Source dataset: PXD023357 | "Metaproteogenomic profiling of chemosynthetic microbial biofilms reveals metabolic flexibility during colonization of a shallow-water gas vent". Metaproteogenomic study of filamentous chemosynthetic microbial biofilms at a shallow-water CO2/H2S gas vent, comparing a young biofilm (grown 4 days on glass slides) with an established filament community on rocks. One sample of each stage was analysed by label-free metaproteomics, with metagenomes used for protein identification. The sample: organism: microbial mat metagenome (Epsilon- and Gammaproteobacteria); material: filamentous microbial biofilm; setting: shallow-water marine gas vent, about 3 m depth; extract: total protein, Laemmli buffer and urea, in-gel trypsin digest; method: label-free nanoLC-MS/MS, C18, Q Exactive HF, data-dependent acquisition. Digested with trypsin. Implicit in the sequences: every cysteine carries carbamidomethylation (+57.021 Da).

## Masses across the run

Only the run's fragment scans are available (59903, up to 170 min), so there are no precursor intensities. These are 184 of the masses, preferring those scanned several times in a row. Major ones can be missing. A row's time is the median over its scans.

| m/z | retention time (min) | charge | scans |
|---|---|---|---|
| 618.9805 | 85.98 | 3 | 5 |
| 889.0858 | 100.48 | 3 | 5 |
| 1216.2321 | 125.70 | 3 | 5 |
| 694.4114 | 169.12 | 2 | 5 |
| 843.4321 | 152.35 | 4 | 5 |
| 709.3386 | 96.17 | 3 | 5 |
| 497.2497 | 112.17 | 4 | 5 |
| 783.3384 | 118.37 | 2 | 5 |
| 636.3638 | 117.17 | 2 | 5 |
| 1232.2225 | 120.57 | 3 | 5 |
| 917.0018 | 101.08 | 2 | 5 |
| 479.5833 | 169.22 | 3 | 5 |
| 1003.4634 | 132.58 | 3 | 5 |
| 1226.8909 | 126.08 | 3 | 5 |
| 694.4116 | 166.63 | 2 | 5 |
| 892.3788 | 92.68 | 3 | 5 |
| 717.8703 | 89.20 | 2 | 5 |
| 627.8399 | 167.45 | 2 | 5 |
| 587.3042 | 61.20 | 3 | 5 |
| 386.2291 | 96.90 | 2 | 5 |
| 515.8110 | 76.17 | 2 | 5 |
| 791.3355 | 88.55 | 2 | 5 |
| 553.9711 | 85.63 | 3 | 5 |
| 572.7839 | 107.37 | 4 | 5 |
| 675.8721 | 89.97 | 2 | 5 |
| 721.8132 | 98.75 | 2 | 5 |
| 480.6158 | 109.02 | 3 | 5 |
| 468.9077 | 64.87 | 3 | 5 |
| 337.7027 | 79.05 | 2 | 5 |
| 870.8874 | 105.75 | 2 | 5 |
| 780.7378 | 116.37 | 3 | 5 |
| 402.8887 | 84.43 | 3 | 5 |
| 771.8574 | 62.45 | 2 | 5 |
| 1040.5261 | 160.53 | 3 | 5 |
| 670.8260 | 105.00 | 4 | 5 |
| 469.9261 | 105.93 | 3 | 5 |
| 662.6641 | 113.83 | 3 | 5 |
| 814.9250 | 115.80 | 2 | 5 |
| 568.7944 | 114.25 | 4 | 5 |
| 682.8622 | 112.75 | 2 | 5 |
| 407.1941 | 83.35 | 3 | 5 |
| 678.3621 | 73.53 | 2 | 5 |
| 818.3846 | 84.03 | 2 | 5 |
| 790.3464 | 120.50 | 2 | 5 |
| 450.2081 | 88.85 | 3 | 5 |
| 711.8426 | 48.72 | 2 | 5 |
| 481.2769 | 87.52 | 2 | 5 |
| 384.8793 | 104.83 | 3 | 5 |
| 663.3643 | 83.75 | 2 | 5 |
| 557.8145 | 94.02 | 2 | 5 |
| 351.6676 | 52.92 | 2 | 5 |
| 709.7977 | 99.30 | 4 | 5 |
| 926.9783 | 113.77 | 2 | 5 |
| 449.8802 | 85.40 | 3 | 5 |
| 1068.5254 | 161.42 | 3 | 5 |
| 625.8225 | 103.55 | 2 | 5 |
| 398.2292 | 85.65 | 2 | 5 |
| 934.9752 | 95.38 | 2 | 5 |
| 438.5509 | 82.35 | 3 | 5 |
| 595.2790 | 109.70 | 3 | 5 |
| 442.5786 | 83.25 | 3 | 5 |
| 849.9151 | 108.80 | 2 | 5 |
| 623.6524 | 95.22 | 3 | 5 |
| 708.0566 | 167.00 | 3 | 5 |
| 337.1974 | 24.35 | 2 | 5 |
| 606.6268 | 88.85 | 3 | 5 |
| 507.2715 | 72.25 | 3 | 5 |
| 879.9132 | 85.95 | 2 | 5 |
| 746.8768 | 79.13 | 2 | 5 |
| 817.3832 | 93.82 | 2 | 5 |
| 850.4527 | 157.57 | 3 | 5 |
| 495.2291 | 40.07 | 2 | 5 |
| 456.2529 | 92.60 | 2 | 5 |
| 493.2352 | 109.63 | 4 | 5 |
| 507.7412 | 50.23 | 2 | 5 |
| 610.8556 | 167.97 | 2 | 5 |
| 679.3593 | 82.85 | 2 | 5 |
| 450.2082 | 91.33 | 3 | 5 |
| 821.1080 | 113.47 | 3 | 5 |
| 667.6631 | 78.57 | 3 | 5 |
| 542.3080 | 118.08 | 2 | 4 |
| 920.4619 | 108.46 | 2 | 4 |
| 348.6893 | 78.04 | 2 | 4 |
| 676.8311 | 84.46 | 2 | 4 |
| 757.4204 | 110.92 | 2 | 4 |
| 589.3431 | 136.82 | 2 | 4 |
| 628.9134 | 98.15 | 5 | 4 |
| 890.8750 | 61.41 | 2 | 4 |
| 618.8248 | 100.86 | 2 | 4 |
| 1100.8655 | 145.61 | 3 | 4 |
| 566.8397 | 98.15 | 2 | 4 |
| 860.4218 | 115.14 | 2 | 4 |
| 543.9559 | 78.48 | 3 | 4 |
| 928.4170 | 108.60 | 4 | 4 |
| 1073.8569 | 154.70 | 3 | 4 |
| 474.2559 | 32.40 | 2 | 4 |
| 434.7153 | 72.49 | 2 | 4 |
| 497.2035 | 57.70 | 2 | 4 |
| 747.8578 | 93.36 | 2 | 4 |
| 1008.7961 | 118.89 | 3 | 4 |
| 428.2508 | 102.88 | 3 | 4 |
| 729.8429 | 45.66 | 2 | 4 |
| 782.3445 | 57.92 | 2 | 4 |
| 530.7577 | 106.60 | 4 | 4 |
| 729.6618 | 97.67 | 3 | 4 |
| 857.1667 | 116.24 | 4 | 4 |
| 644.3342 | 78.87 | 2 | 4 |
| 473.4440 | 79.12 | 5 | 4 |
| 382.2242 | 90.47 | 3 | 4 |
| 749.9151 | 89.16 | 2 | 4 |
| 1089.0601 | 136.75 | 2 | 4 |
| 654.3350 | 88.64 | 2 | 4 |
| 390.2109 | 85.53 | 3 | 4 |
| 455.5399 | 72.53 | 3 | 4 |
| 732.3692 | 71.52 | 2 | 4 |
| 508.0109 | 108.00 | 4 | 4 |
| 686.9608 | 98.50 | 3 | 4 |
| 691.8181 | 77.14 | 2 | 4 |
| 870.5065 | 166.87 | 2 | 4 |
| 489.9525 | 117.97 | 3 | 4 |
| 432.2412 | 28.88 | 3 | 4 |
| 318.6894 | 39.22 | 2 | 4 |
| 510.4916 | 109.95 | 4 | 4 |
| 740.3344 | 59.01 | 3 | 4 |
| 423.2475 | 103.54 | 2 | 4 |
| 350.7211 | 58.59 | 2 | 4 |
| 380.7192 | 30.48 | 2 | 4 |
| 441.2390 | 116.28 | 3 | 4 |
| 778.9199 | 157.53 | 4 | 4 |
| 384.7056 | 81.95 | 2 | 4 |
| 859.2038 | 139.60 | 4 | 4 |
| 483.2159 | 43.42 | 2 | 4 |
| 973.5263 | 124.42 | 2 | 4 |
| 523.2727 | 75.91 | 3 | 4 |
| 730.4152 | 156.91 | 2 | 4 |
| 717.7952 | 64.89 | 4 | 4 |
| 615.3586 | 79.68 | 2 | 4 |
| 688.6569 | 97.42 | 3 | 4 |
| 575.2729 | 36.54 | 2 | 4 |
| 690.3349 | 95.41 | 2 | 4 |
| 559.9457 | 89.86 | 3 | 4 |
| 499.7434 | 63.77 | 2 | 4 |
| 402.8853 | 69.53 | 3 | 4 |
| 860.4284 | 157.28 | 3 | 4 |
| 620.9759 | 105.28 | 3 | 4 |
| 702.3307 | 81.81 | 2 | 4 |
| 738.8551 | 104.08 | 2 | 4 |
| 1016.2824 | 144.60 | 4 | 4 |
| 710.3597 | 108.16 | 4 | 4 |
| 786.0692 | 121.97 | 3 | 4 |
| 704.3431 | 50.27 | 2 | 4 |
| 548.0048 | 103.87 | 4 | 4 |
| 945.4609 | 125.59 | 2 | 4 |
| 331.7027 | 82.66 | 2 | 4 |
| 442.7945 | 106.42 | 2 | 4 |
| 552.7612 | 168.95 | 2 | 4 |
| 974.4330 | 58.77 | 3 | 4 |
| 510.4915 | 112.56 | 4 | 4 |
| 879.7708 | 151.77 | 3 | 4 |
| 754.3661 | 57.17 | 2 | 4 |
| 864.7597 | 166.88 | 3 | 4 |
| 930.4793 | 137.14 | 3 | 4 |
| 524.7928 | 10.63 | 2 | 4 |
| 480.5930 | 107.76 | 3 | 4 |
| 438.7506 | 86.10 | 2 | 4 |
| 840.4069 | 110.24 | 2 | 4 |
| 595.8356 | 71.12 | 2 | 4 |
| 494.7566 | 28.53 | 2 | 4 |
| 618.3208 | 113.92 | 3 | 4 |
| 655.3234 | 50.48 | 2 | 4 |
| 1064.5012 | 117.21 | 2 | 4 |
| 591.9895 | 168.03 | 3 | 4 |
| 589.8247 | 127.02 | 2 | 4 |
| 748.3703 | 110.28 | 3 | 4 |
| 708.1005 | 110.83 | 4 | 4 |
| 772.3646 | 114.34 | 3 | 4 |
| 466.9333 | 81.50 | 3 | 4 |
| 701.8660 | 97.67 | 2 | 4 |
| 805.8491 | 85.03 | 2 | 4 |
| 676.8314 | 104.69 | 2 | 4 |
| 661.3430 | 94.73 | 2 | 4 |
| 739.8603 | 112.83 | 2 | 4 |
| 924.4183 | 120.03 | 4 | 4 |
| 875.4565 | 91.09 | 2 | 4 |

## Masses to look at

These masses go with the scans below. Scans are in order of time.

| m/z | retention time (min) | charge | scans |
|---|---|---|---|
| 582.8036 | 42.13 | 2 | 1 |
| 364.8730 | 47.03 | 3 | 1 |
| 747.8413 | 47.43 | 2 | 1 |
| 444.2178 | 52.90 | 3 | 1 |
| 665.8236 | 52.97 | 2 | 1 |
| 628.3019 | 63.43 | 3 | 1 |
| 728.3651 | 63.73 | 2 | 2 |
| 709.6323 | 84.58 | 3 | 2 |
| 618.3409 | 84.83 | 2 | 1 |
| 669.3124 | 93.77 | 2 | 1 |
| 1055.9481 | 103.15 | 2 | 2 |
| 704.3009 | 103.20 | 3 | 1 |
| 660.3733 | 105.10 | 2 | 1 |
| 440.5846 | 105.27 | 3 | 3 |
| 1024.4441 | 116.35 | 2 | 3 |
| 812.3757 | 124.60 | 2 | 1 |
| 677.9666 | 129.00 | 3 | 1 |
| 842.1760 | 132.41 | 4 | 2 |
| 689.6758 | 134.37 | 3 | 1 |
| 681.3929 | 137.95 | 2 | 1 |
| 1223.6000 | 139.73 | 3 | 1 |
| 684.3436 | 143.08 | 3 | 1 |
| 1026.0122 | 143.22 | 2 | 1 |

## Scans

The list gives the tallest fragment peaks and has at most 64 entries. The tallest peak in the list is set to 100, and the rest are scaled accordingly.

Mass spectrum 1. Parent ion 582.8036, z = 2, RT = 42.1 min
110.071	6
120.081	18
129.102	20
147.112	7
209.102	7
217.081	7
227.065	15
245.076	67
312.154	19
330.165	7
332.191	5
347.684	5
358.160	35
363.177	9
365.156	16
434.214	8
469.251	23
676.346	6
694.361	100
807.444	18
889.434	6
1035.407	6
Peak identities: imm(H) 110.07, y1-H2O 129.10, y1 147.11, int HA 209.10, a2 217.08, b2-H2O 227.07, b2 245.08, a3 330.17, y3 332.19, y6++ 347.68, b3 358.16, int PQH 363.18, int PQHA 434.21, y4 469.25, y6 694.36, y7 807.44
Best hit: EDIIPQHANK
Confidence: 0.99

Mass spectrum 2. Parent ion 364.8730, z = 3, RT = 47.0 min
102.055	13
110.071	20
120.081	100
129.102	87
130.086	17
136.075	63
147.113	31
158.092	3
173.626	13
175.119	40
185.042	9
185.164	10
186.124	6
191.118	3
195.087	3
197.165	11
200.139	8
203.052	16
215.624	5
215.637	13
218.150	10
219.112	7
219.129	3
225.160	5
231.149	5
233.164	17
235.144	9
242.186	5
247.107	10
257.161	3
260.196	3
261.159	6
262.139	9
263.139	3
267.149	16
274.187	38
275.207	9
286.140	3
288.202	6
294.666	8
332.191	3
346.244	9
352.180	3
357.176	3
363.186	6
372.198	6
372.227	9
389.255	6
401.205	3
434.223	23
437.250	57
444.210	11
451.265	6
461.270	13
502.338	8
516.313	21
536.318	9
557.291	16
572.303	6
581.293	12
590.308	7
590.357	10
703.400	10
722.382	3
Peak identities: imm(E) 102.06, imm(Y) 136.08, y1-NH3 158.09, y1 175.12, y3++ 219.13, b2-NH3 225.16, b2 242.19, y2-NH3 257.16, y2 274.19, int ADV 286.14, b7-H2O++ 401.21, y3 437.25, int KEAD 444.21, y4 536.32, b5 557.29, y6 722.38
Best hit: IKEADVYVR
Confidence: 0.98

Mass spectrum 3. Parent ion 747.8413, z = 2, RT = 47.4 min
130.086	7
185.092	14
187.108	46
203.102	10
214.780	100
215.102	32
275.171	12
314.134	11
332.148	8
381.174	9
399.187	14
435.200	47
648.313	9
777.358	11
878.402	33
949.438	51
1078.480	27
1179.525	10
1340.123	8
Peak identities: y1-NH3 130.09, int TT-H2O 185.09, a2 187.11, int TT 203.10, b2 215.10, y2 275.17, b4-H2O 399.19, y3 435.20, y5 648.31, y6 777.36, y7 878.40, y8 949.44, y9 1078.48, y10 1179.53
Best hit: DVTTEATENVCQK
Confidence: 0.99

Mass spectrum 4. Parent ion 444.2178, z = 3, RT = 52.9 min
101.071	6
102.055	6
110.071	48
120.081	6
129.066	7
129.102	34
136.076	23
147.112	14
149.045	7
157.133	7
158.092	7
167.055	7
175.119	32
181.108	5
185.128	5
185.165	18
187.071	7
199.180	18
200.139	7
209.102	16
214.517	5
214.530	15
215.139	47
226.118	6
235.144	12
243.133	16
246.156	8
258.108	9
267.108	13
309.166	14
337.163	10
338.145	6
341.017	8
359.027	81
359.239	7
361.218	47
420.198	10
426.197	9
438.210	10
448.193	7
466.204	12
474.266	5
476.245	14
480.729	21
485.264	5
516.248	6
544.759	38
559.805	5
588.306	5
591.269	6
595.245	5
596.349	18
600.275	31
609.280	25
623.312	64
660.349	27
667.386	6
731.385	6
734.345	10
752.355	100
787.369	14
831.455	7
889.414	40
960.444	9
Peak identities: int GA-CO 101.07, imm(E) 102.06, imm(H) 110.07, imm(F) 120.08, int GA 129.07, y1-NH3 158.09, y1 175.12, int AH-CO 181.11, int EG 187.07, int AH 209.10, a2 215.14, b2 243.13, int EGA 258.11, int HE 267.11, int GAAH 337.16, int AHE 338.15, y3 361.22, precursor-H2O+++ 438.21, y4 476.25, y8++ 480.73, y9++ 516.25, y10++ 544.76, y11-H2O++ 600.28, y11++ 609.28, y5 623.31, y6-H2O 734.35, y6 752.36, y7 889.41, y8 960.44
Best hit: IEGAAHEFDSVR
Confidence: 0.99

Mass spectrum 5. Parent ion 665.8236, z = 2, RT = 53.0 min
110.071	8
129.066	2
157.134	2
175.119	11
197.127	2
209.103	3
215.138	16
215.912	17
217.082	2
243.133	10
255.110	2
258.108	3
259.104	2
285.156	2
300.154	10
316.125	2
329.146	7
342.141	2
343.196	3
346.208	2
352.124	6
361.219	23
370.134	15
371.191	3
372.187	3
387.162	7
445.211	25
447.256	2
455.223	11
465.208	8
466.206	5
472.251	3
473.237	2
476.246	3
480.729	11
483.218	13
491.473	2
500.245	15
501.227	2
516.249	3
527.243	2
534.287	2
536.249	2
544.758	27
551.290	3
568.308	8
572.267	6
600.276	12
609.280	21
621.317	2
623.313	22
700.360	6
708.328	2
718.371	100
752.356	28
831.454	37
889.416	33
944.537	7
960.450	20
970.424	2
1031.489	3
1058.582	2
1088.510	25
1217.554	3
The same neutral mass as scan 4, at another charge and at about the same time. The peaks in common include scan 4's y5, y6, y7, y8, y8++, y9++, y10++ and y11++.
Peak identities: imm(H) 110.07, int GA 129.07, y1 175.12, int AH 209.10, a2 215.14, b2 243.13, int EGA 258.11, b3 300.15, int EGAA 329.15, a4 343.20, y3 361.22, b4 371.19, y7++ 445.21, y4 476.25, y8++ 480.73, y9++ 516.25, y10-NH3++ 536.25, y10++ 544.76, y11-H2O++ 600.28, y11++ 609.28, y5 623.31, b7 708.33, y6 752.36, y7 889.42, y8 960.45, b9 970.42, y9 1031.49, y10 1088.51, y11 1217.55
Best hit: IEGAAHEFDSVR
Confidence: 0.99

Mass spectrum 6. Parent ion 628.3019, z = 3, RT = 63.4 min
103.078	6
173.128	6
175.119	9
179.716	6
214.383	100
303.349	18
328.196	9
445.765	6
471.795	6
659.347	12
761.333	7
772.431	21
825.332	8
Peak identities: y1 175.12, b4 328.20, b7 659.35, y7-CH4SO 761.33, b8 772.43, y7 825.33
Best hit: KGAAPFSITGQCNAM(ox)GTR
Confidence: 0.90

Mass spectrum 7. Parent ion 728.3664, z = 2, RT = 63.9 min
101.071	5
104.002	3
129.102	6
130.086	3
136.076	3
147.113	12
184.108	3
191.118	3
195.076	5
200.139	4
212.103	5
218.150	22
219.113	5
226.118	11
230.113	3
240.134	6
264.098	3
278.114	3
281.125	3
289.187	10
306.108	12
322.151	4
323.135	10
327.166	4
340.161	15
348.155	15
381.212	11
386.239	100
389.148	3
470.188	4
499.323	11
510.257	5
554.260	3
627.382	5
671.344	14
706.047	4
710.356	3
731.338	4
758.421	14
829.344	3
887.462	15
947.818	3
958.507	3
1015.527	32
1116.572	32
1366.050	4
Peak identities: imm(Q) 101.07, y1-H2O 129.10, y1-NH3 130.09, y1 147.11, a2 184.11, b2-NH3 195.08, y2-H2O 200.14, b2 212.10, y2 218.15, int PQ 226.12, int QT 230.11, int PAA 240.13, y3 289.19, b3-H2O 322.15, b3-NH3 323.14, int PQT 327.17, b3 340.16, y4 386.24, int EMQ 389.15, y5 499.32, y6 627.38, y13++ 671.34, y7 758.42, b8 829.34, y8 887.46, y9 958.51, y10 1015.53, y11 1116.57
Best hit: NPQTGAEMQIPAAK
Confidence: 0.99

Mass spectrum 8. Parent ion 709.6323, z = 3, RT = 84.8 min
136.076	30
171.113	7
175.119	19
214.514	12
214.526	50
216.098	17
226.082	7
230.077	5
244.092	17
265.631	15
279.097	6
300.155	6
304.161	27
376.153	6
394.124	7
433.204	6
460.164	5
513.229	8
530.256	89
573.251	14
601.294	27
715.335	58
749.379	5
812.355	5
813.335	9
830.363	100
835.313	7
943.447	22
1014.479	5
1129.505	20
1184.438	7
Peak identities: -
Best hit: no confident match

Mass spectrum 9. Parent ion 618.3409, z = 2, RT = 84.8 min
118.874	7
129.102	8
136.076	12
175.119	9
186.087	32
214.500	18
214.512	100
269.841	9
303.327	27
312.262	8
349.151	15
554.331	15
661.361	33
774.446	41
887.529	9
Peak identities: imm(Y) 136.08, y1 175.12, b2 186.09, b3 349.15, y6 661.36, y7 774.45, y8 887.53
Best hit: ANYILSQAVTR
Confidence: 0.99

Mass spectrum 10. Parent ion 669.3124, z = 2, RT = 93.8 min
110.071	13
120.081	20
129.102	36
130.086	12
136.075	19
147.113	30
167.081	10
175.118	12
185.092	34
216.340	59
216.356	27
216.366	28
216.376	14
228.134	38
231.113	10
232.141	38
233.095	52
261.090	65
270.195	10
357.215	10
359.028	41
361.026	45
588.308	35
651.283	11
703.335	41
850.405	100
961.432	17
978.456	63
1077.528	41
Peak identities: imm(F) 120.08, y1 175.12, int VQ 228.13, y2 232.14, a2 233.10, b2 261.09, y5 588.31, y6 703.34, y7 850.41, y8-NH3 961.43, y8 978.46, y9 1077.53
Best hit: EMVQFDNLEGR
Confidence: 0.99

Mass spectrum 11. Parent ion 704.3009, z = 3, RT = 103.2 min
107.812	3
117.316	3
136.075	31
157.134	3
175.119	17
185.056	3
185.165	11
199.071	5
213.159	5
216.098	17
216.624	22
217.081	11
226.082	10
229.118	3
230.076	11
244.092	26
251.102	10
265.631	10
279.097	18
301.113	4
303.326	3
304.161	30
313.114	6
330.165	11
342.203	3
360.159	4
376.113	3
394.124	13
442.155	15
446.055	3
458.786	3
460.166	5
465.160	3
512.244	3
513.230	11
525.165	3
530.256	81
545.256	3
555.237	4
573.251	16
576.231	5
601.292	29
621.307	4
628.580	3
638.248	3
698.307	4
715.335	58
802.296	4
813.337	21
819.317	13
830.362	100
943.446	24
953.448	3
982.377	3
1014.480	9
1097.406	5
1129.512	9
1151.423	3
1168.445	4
Peak identities: -
Best hit: no reliable match

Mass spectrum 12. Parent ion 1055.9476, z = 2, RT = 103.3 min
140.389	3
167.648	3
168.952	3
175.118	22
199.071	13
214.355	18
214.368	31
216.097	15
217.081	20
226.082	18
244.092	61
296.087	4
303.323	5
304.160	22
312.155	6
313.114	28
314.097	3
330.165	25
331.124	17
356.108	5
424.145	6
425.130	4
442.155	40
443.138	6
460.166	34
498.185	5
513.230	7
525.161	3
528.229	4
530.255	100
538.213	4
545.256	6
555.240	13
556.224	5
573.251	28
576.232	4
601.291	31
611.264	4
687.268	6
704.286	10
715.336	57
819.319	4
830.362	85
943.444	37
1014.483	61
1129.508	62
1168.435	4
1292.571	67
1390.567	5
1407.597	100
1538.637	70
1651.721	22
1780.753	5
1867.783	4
Peak identities: -
Best hit: unknown

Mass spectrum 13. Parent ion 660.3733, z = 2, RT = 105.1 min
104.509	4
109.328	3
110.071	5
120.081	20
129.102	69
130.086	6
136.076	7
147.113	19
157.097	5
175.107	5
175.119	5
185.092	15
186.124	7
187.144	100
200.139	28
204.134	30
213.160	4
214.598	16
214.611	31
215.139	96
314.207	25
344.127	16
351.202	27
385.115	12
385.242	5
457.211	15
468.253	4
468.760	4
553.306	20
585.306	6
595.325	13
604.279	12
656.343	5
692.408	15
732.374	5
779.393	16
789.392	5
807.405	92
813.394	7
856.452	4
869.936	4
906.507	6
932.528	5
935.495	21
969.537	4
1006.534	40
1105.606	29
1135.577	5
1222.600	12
Peak identities: imm(F) 120.08, y1-H2O 129.10, y1-NH3 130.09, y1 147.11, y2-H2O 186.12, a2 187.14, int AK 200.14, y2 204.13, int LV 213.16, b2 215.14, b3 314.21, int PDM 344.13, y3 351.20, b4 385.24, int PDML 457.21, y8++ 468.25, y10++ 553.31, y5 595.33, int PDMLF 604.28, y7-H2O 789.39, y7 807.41, b8 856.45, y8 935.50, b9 969.54, y9 1006.53, y10 1105.61
Best hit: TLVAKPDMLFGK
Confidence: 0.99

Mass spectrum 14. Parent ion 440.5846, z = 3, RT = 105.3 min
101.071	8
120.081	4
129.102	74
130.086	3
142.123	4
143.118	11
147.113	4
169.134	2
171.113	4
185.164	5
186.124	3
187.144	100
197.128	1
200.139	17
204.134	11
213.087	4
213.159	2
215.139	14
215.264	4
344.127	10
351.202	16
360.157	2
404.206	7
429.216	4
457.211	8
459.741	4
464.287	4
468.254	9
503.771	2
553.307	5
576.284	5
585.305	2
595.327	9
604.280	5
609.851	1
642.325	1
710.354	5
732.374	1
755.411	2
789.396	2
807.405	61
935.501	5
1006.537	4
The same neutral mass as scan 13, at another charge and at about the same time. Shared peaks include scan 13's y2, y3, y5, y7, y8, y8++, y9 and y10++.
Peak identities: imm(F) 120.08, y1-H2O 129.10, y1-NH3 130.09, int VA-CO 143.12, y1 147.11, int VA 171.11, int LV-CO 185.16, y2-H2O 186.12, a2 187.14, b2-H2O 197.13, int AK 200.14, y2 204.13, int PD 213.09, int LV 213.16, b2 215.14, int PDM 344.13, y3 351.20, int DML 360.16, y7++ 404.21, int PDML 457.21, y8-NH3++ 459.74, y4 464.29, y8++ 468.25, y9++ 503.77, y10++ 553.31, y5 595.33, int PDMLF 604.28, y11++ 609.85, y6 710.35, y7-H2O 789.40, y7 807.41, y8 935.50, y9 1006.54
Best hit: TLVAKPDMLFGK
Confidence: 0.99

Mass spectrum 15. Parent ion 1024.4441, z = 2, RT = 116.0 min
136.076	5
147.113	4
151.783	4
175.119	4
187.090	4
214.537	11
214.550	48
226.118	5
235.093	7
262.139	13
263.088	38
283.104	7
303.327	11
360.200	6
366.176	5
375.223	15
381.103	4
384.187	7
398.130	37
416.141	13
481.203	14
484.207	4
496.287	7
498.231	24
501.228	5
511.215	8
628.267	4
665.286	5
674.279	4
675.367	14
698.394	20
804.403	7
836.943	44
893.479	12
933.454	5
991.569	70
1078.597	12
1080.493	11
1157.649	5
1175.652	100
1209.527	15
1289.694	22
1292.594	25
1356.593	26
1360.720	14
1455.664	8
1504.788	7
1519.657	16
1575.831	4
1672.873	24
Peak identities: imm(Y) 136.08, y1 147.11, y2 262.14, b3-H2O 283.10, y3 375.22, b4-H2O 398.13, b4 416.14, b5-H2O 511.22, b6-H2O 674.28, y6 675.37, y7 804.40, y8 933.45, y9 1080.49, y10 1209.53, y11-CH4SO 1292.59, y11 1356.59, y12-CH4SO 1455.66, y12 1519.66
Best hit: EGNDLYFEM(ox)EESNVLDK
Confidence: 0.99
Probable second peptide in the scan: MMIPAGSANPSPPVGPALGQR [z=2] - y1 175.12, b2 263.09, y3 360.20, y7 698.39, y10 991.57, y11 1078.60, y12 1175.65, y13 1289.69, y16 1504.79, y17 1575.83, y18 1672.87

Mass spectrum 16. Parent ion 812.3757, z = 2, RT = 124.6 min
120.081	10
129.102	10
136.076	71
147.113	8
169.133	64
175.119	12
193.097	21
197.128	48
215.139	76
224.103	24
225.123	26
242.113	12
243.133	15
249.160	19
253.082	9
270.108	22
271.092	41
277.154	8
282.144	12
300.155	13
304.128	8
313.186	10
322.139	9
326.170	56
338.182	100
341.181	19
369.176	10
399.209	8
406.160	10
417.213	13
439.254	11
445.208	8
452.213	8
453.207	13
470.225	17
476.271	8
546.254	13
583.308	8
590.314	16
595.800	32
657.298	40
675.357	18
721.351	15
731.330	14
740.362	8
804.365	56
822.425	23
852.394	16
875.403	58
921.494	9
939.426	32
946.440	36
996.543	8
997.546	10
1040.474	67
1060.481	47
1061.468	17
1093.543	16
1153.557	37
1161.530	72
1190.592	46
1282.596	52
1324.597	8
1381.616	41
Peak identities: imm(F) 120.08, imm(Y) 136.08, y1 175.12, a2 215.14, b2-H2O 225.12, b2 243.13, b3-H2O 282.14, b3 300.16, int GYT-H2O 304.13, int GYT 322.14, y2 338.18, b4-H2O 445.21, y3 453.21, b5-H2O 546.25, y5 657.30, b7-H2O 731.33, y6 804.37, y7 875.40, y8 946.44, y9 1060.48, y10 1161.53, y11 1324.60, y12 1381.62
Best hit: EIGYTNAAFGFDYR
Confidence: 0.99

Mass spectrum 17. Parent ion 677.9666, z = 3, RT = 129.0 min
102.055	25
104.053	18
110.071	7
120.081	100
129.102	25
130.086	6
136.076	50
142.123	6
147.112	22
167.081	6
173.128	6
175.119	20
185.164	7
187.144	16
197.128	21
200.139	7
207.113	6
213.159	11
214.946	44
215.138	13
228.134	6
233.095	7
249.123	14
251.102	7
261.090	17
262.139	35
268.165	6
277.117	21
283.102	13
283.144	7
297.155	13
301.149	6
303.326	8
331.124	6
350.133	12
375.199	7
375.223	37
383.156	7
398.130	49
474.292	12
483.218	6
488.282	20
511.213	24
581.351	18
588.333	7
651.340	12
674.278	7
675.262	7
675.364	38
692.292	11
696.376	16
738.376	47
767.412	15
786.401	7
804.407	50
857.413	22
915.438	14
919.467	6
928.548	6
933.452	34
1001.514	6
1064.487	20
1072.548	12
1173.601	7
Relative to scan 15, the neutral mass is about 16.00 Da lighter. Shared peaks include scan 15's y1, y2, y3, y6, y7 and y8. Shifted by that mass: that scan's y9 to 1064.49.
Peak identities: a1 102.06, imm(M) 104.05, imm(F) 120.08, y1-H2O 129.10, y1-NH3 130.09, imm(Y) 136.08, y1 147.11, int VL-CO 185.16, int VL 213.16, int EM-CO 233.10, int FE-CO 249.12, int EM 261.09, y2 262.14, int FE 277.12, b3-H2O 283.10, int SNV 301.15, int ESN 331.12, y3 375.22, b4-H2O 398.13, y4 474.29, b5-H2O 511.21, y5 588.33, b6-H2O 674.28, b6-NH3 675.26, y6 675.36, b6 692.29, y7-H2O 786.40, y7 804.41, y8-H2O 915.44, y8 933.45, y9 1064.49
Best hit: EGNDLYFEMEESNVLDK
Confidence: 0.99

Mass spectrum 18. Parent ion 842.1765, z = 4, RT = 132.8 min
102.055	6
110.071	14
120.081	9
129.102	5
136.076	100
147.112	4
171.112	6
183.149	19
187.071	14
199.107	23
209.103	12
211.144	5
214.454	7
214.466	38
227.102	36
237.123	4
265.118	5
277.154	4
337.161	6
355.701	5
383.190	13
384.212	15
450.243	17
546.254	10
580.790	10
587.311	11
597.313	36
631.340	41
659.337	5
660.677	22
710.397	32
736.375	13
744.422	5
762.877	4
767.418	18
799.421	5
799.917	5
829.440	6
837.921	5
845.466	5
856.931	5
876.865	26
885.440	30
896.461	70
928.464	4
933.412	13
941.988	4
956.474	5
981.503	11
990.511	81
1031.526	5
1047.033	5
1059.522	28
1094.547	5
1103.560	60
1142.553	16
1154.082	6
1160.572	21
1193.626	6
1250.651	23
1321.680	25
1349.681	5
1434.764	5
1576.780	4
Peak identities: -
Best hit: not identified

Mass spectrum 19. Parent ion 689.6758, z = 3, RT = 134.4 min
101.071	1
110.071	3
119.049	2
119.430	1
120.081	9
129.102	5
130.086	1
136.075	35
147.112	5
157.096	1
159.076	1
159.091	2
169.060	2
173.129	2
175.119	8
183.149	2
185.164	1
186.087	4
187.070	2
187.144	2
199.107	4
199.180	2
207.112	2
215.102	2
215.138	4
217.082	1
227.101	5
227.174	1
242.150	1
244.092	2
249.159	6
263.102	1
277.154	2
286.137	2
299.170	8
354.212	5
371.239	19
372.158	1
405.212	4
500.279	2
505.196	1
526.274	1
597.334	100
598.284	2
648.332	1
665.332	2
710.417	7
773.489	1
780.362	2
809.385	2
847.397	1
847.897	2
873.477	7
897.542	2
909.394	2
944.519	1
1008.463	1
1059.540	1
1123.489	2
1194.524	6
Peak identities: imm(Y) 136.08, y1 175.12, int NA 186.09, int PE-CO 199.11, int VD 215.10, int PE 227.10, a2 249.16, b2 277.15, int AVD 286.14, y5++ 299.17, y3-NH3 354.21, y3 371.24, y4 500.28, y5 597.33, y6 710.42, b6 780.36, y7 873.48, b10 1194.52
Best hit: IYELM(ox)NAVDEYIPEPVR
Confidence: 0.99

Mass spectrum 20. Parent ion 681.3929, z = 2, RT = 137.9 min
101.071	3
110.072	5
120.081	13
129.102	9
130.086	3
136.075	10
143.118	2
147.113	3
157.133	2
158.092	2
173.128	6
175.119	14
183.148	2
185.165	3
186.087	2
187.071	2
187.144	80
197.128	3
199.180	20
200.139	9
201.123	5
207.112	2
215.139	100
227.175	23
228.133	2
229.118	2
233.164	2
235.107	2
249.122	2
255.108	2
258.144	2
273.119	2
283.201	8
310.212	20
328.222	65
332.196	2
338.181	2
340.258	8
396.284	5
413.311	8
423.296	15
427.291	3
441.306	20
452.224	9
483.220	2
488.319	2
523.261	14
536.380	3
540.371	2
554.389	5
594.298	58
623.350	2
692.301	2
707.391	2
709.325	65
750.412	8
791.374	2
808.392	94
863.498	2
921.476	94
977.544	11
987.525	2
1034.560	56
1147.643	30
Peak identities: imm(Y) 136.08, y1-NH3 158.09, y1 175.12, int AN 186.09, int DA 187.07, a2 187.14, b2-H2O 197.13, int LL-CO 199.18, b2 215.14, int LL 227.18, b3-H2O 310.21, b3 328.22, y2 338.18, int LLL 340.26, a4 413.31, b4-H2O 423.30, b4 441.31, y3 452.22, y4 523.26, b5-H2O 536.38, b5 554.39, y5 594.30, y6-NH3 692.30, y6 709.33, y7 808.39, y8 921.48, y9 1034.56, y10 1147.64
Best hit: TLLLLVDAANYR
Confidence: 0.99

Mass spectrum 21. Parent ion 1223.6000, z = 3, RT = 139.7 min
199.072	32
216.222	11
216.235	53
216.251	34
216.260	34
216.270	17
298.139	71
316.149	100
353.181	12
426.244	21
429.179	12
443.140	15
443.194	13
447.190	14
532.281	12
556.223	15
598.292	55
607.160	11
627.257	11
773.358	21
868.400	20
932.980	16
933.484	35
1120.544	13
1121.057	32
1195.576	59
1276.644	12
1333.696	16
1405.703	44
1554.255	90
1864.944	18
Peak identities: b2-H2O 199.07, b3-H2O 298.14, b3 316.15, y4 426.24, b4-H2O 429.18, b4 447.19, y11++ 598.29, y7 773.36, y17++ 932.98, y17++ isotope 933.48, y20++ 1120.54, y11 1195.58, b23-NH3++ 1276.64, b24++ 1333.70, y13 1405.70, y28++ 1554.26, y17 1864.94
Best hit: ESVMLP(ox)ADDIALRPYDPYKAPLPPIDSEMPPGR via the M+2 peak
Confidence: 0.70
Could also be: ESVMLPADDIALRP(ox)YDPYKAPLPPIDSEMPPGR via the M+2 peak (confidence 0.15)
The doubt is over which residue is modified.

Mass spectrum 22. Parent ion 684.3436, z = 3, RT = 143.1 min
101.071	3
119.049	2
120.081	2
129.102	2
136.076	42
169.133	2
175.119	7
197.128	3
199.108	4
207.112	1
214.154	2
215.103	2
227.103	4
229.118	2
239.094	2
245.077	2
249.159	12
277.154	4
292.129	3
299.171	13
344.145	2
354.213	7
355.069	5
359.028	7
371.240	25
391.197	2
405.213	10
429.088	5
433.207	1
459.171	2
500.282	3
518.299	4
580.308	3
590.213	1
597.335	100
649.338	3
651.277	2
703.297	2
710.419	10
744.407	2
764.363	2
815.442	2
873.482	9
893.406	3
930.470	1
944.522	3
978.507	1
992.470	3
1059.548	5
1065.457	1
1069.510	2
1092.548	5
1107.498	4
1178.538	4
Compared with scan 19, this peptide measures about 16.00 Da lighter. The peaks in common include scan 19's b2, y1, y3, y4, y5, y5++, y6 and y7. Shifted by that mass: scan 19's b6 to 764.36, b10 to 1178.54.
Peak identities: imm(Y) 136.08, int PV-CO 169.13, y1 175.12, int PV 197.13, int PE-CO 199.11, int VD 215.10, int PE 227.10, int DE 245.08, a2 249.16, b2 277.15, y5++ 299.17, int VDE 344.15, y3-NH3 354.21, y3 371.24, y4 500.28, y5-NH3 580.31, y5 597.34, y6 710.42, b6 764.36, y7 873.48, b10 1178.54
Best hit: IYELMNAVDEYIPEPVR
Confidence: 0.99

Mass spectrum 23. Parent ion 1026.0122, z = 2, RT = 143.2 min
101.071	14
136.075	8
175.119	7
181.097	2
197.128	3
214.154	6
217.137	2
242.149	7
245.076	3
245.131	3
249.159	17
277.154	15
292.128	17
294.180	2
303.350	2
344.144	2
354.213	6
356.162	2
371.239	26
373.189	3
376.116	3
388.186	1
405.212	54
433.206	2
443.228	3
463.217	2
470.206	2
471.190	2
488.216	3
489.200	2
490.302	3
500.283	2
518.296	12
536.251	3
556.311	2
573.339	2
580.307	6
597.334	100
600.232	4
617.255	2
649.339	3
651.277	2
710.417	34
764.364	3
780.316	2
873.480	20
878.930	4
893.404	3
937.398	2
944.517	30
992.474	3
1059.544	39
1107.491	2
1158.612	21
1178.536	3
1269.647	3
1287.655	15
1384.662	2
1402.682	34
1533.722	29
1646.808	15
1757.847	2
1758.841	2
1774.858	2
The same neutral mass as scan 22, in a different charge state and at about the same time. The peaks in common include scan 22's b6, b10, y1, y3, y4, y5, y6 and y7.
Peak identities: imm(Y) 136.08, y1 175.12, int PV 197.13, int LM-CO 217.14, int DE 245.08, int LM 245.13, a2 249.16, b2 277.15, int VDE 344.14, y3-NH3 354.21, y3 371.24, b3-H2O 388.19, int ELMN 488.22, y4 500.28, y5-NH3 580.31, y5 597.33, y6 710.42, b6 764.36, y7 873.48, y15-H2O++ 878.93, b10 1178.54, y11-H2O 1269.65, y11 1287.66, y12-NH3 1384.66, b13-H2O 1533.72, y15-NH3 1757.85, y15-NH3 isotope 1758.84, y15 1774.86
Best hit: IYELMNAVDEYIPEPVR
Confidence: 0.99

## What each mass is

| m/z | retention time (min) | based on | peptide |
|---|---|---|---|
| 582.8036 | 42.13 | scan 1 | EDIIPQHANK |
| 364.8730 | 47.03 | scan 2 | IKEADVYVR |
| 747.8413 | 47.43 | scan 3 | DVTTEATENVCQK |
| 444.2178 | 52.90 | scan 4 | IEGAAHEFDSVR |
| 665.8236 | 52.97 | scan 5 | IEGAAHEFDSVR |
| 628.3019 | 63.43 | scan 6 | KGAAPFSITGQCNAM(ox)GTR |
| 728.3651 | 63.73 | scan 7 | NPQTGAEMQIPAAK |
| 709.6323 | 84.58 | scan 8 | unknown |
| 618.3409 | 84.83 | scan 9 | ANYILSQAVTR |
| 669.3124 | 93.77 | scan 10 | EMVQFDNLEGR |
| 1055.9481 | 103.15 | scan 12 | unknown |
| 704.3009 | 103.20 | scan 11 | unknown |
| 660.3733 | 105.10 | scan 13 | TLVAKPDMLFGK |
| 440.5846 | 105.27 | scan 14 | TLVAKPDMLFGK |
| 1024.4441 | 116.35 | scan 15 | EGNDLYFEM(ox)EESNVLDK |
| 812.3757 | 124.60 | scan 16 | EIGYTNAAFGFDYR |
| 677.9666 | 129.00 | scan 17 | EGNDLYFEMEESNVLDK |
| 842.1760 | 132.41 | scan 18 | unknown |
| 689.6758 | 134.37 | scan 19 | IYELM(ox)NAVDEYIPEPVR |
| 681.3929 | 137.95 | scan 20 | TLLLLVDAANYR |
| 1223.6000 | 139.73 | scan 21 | ESVMLP(ox)ADDIALRPYDPYKAPLPPIDSEMPPGR via the M+2 peak (site uncertain) |
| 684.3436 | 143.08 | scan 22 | IYELMNAVDEYIPEPVR |
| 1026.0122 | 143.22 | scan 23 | IYELMNAVDEYIPEPVR |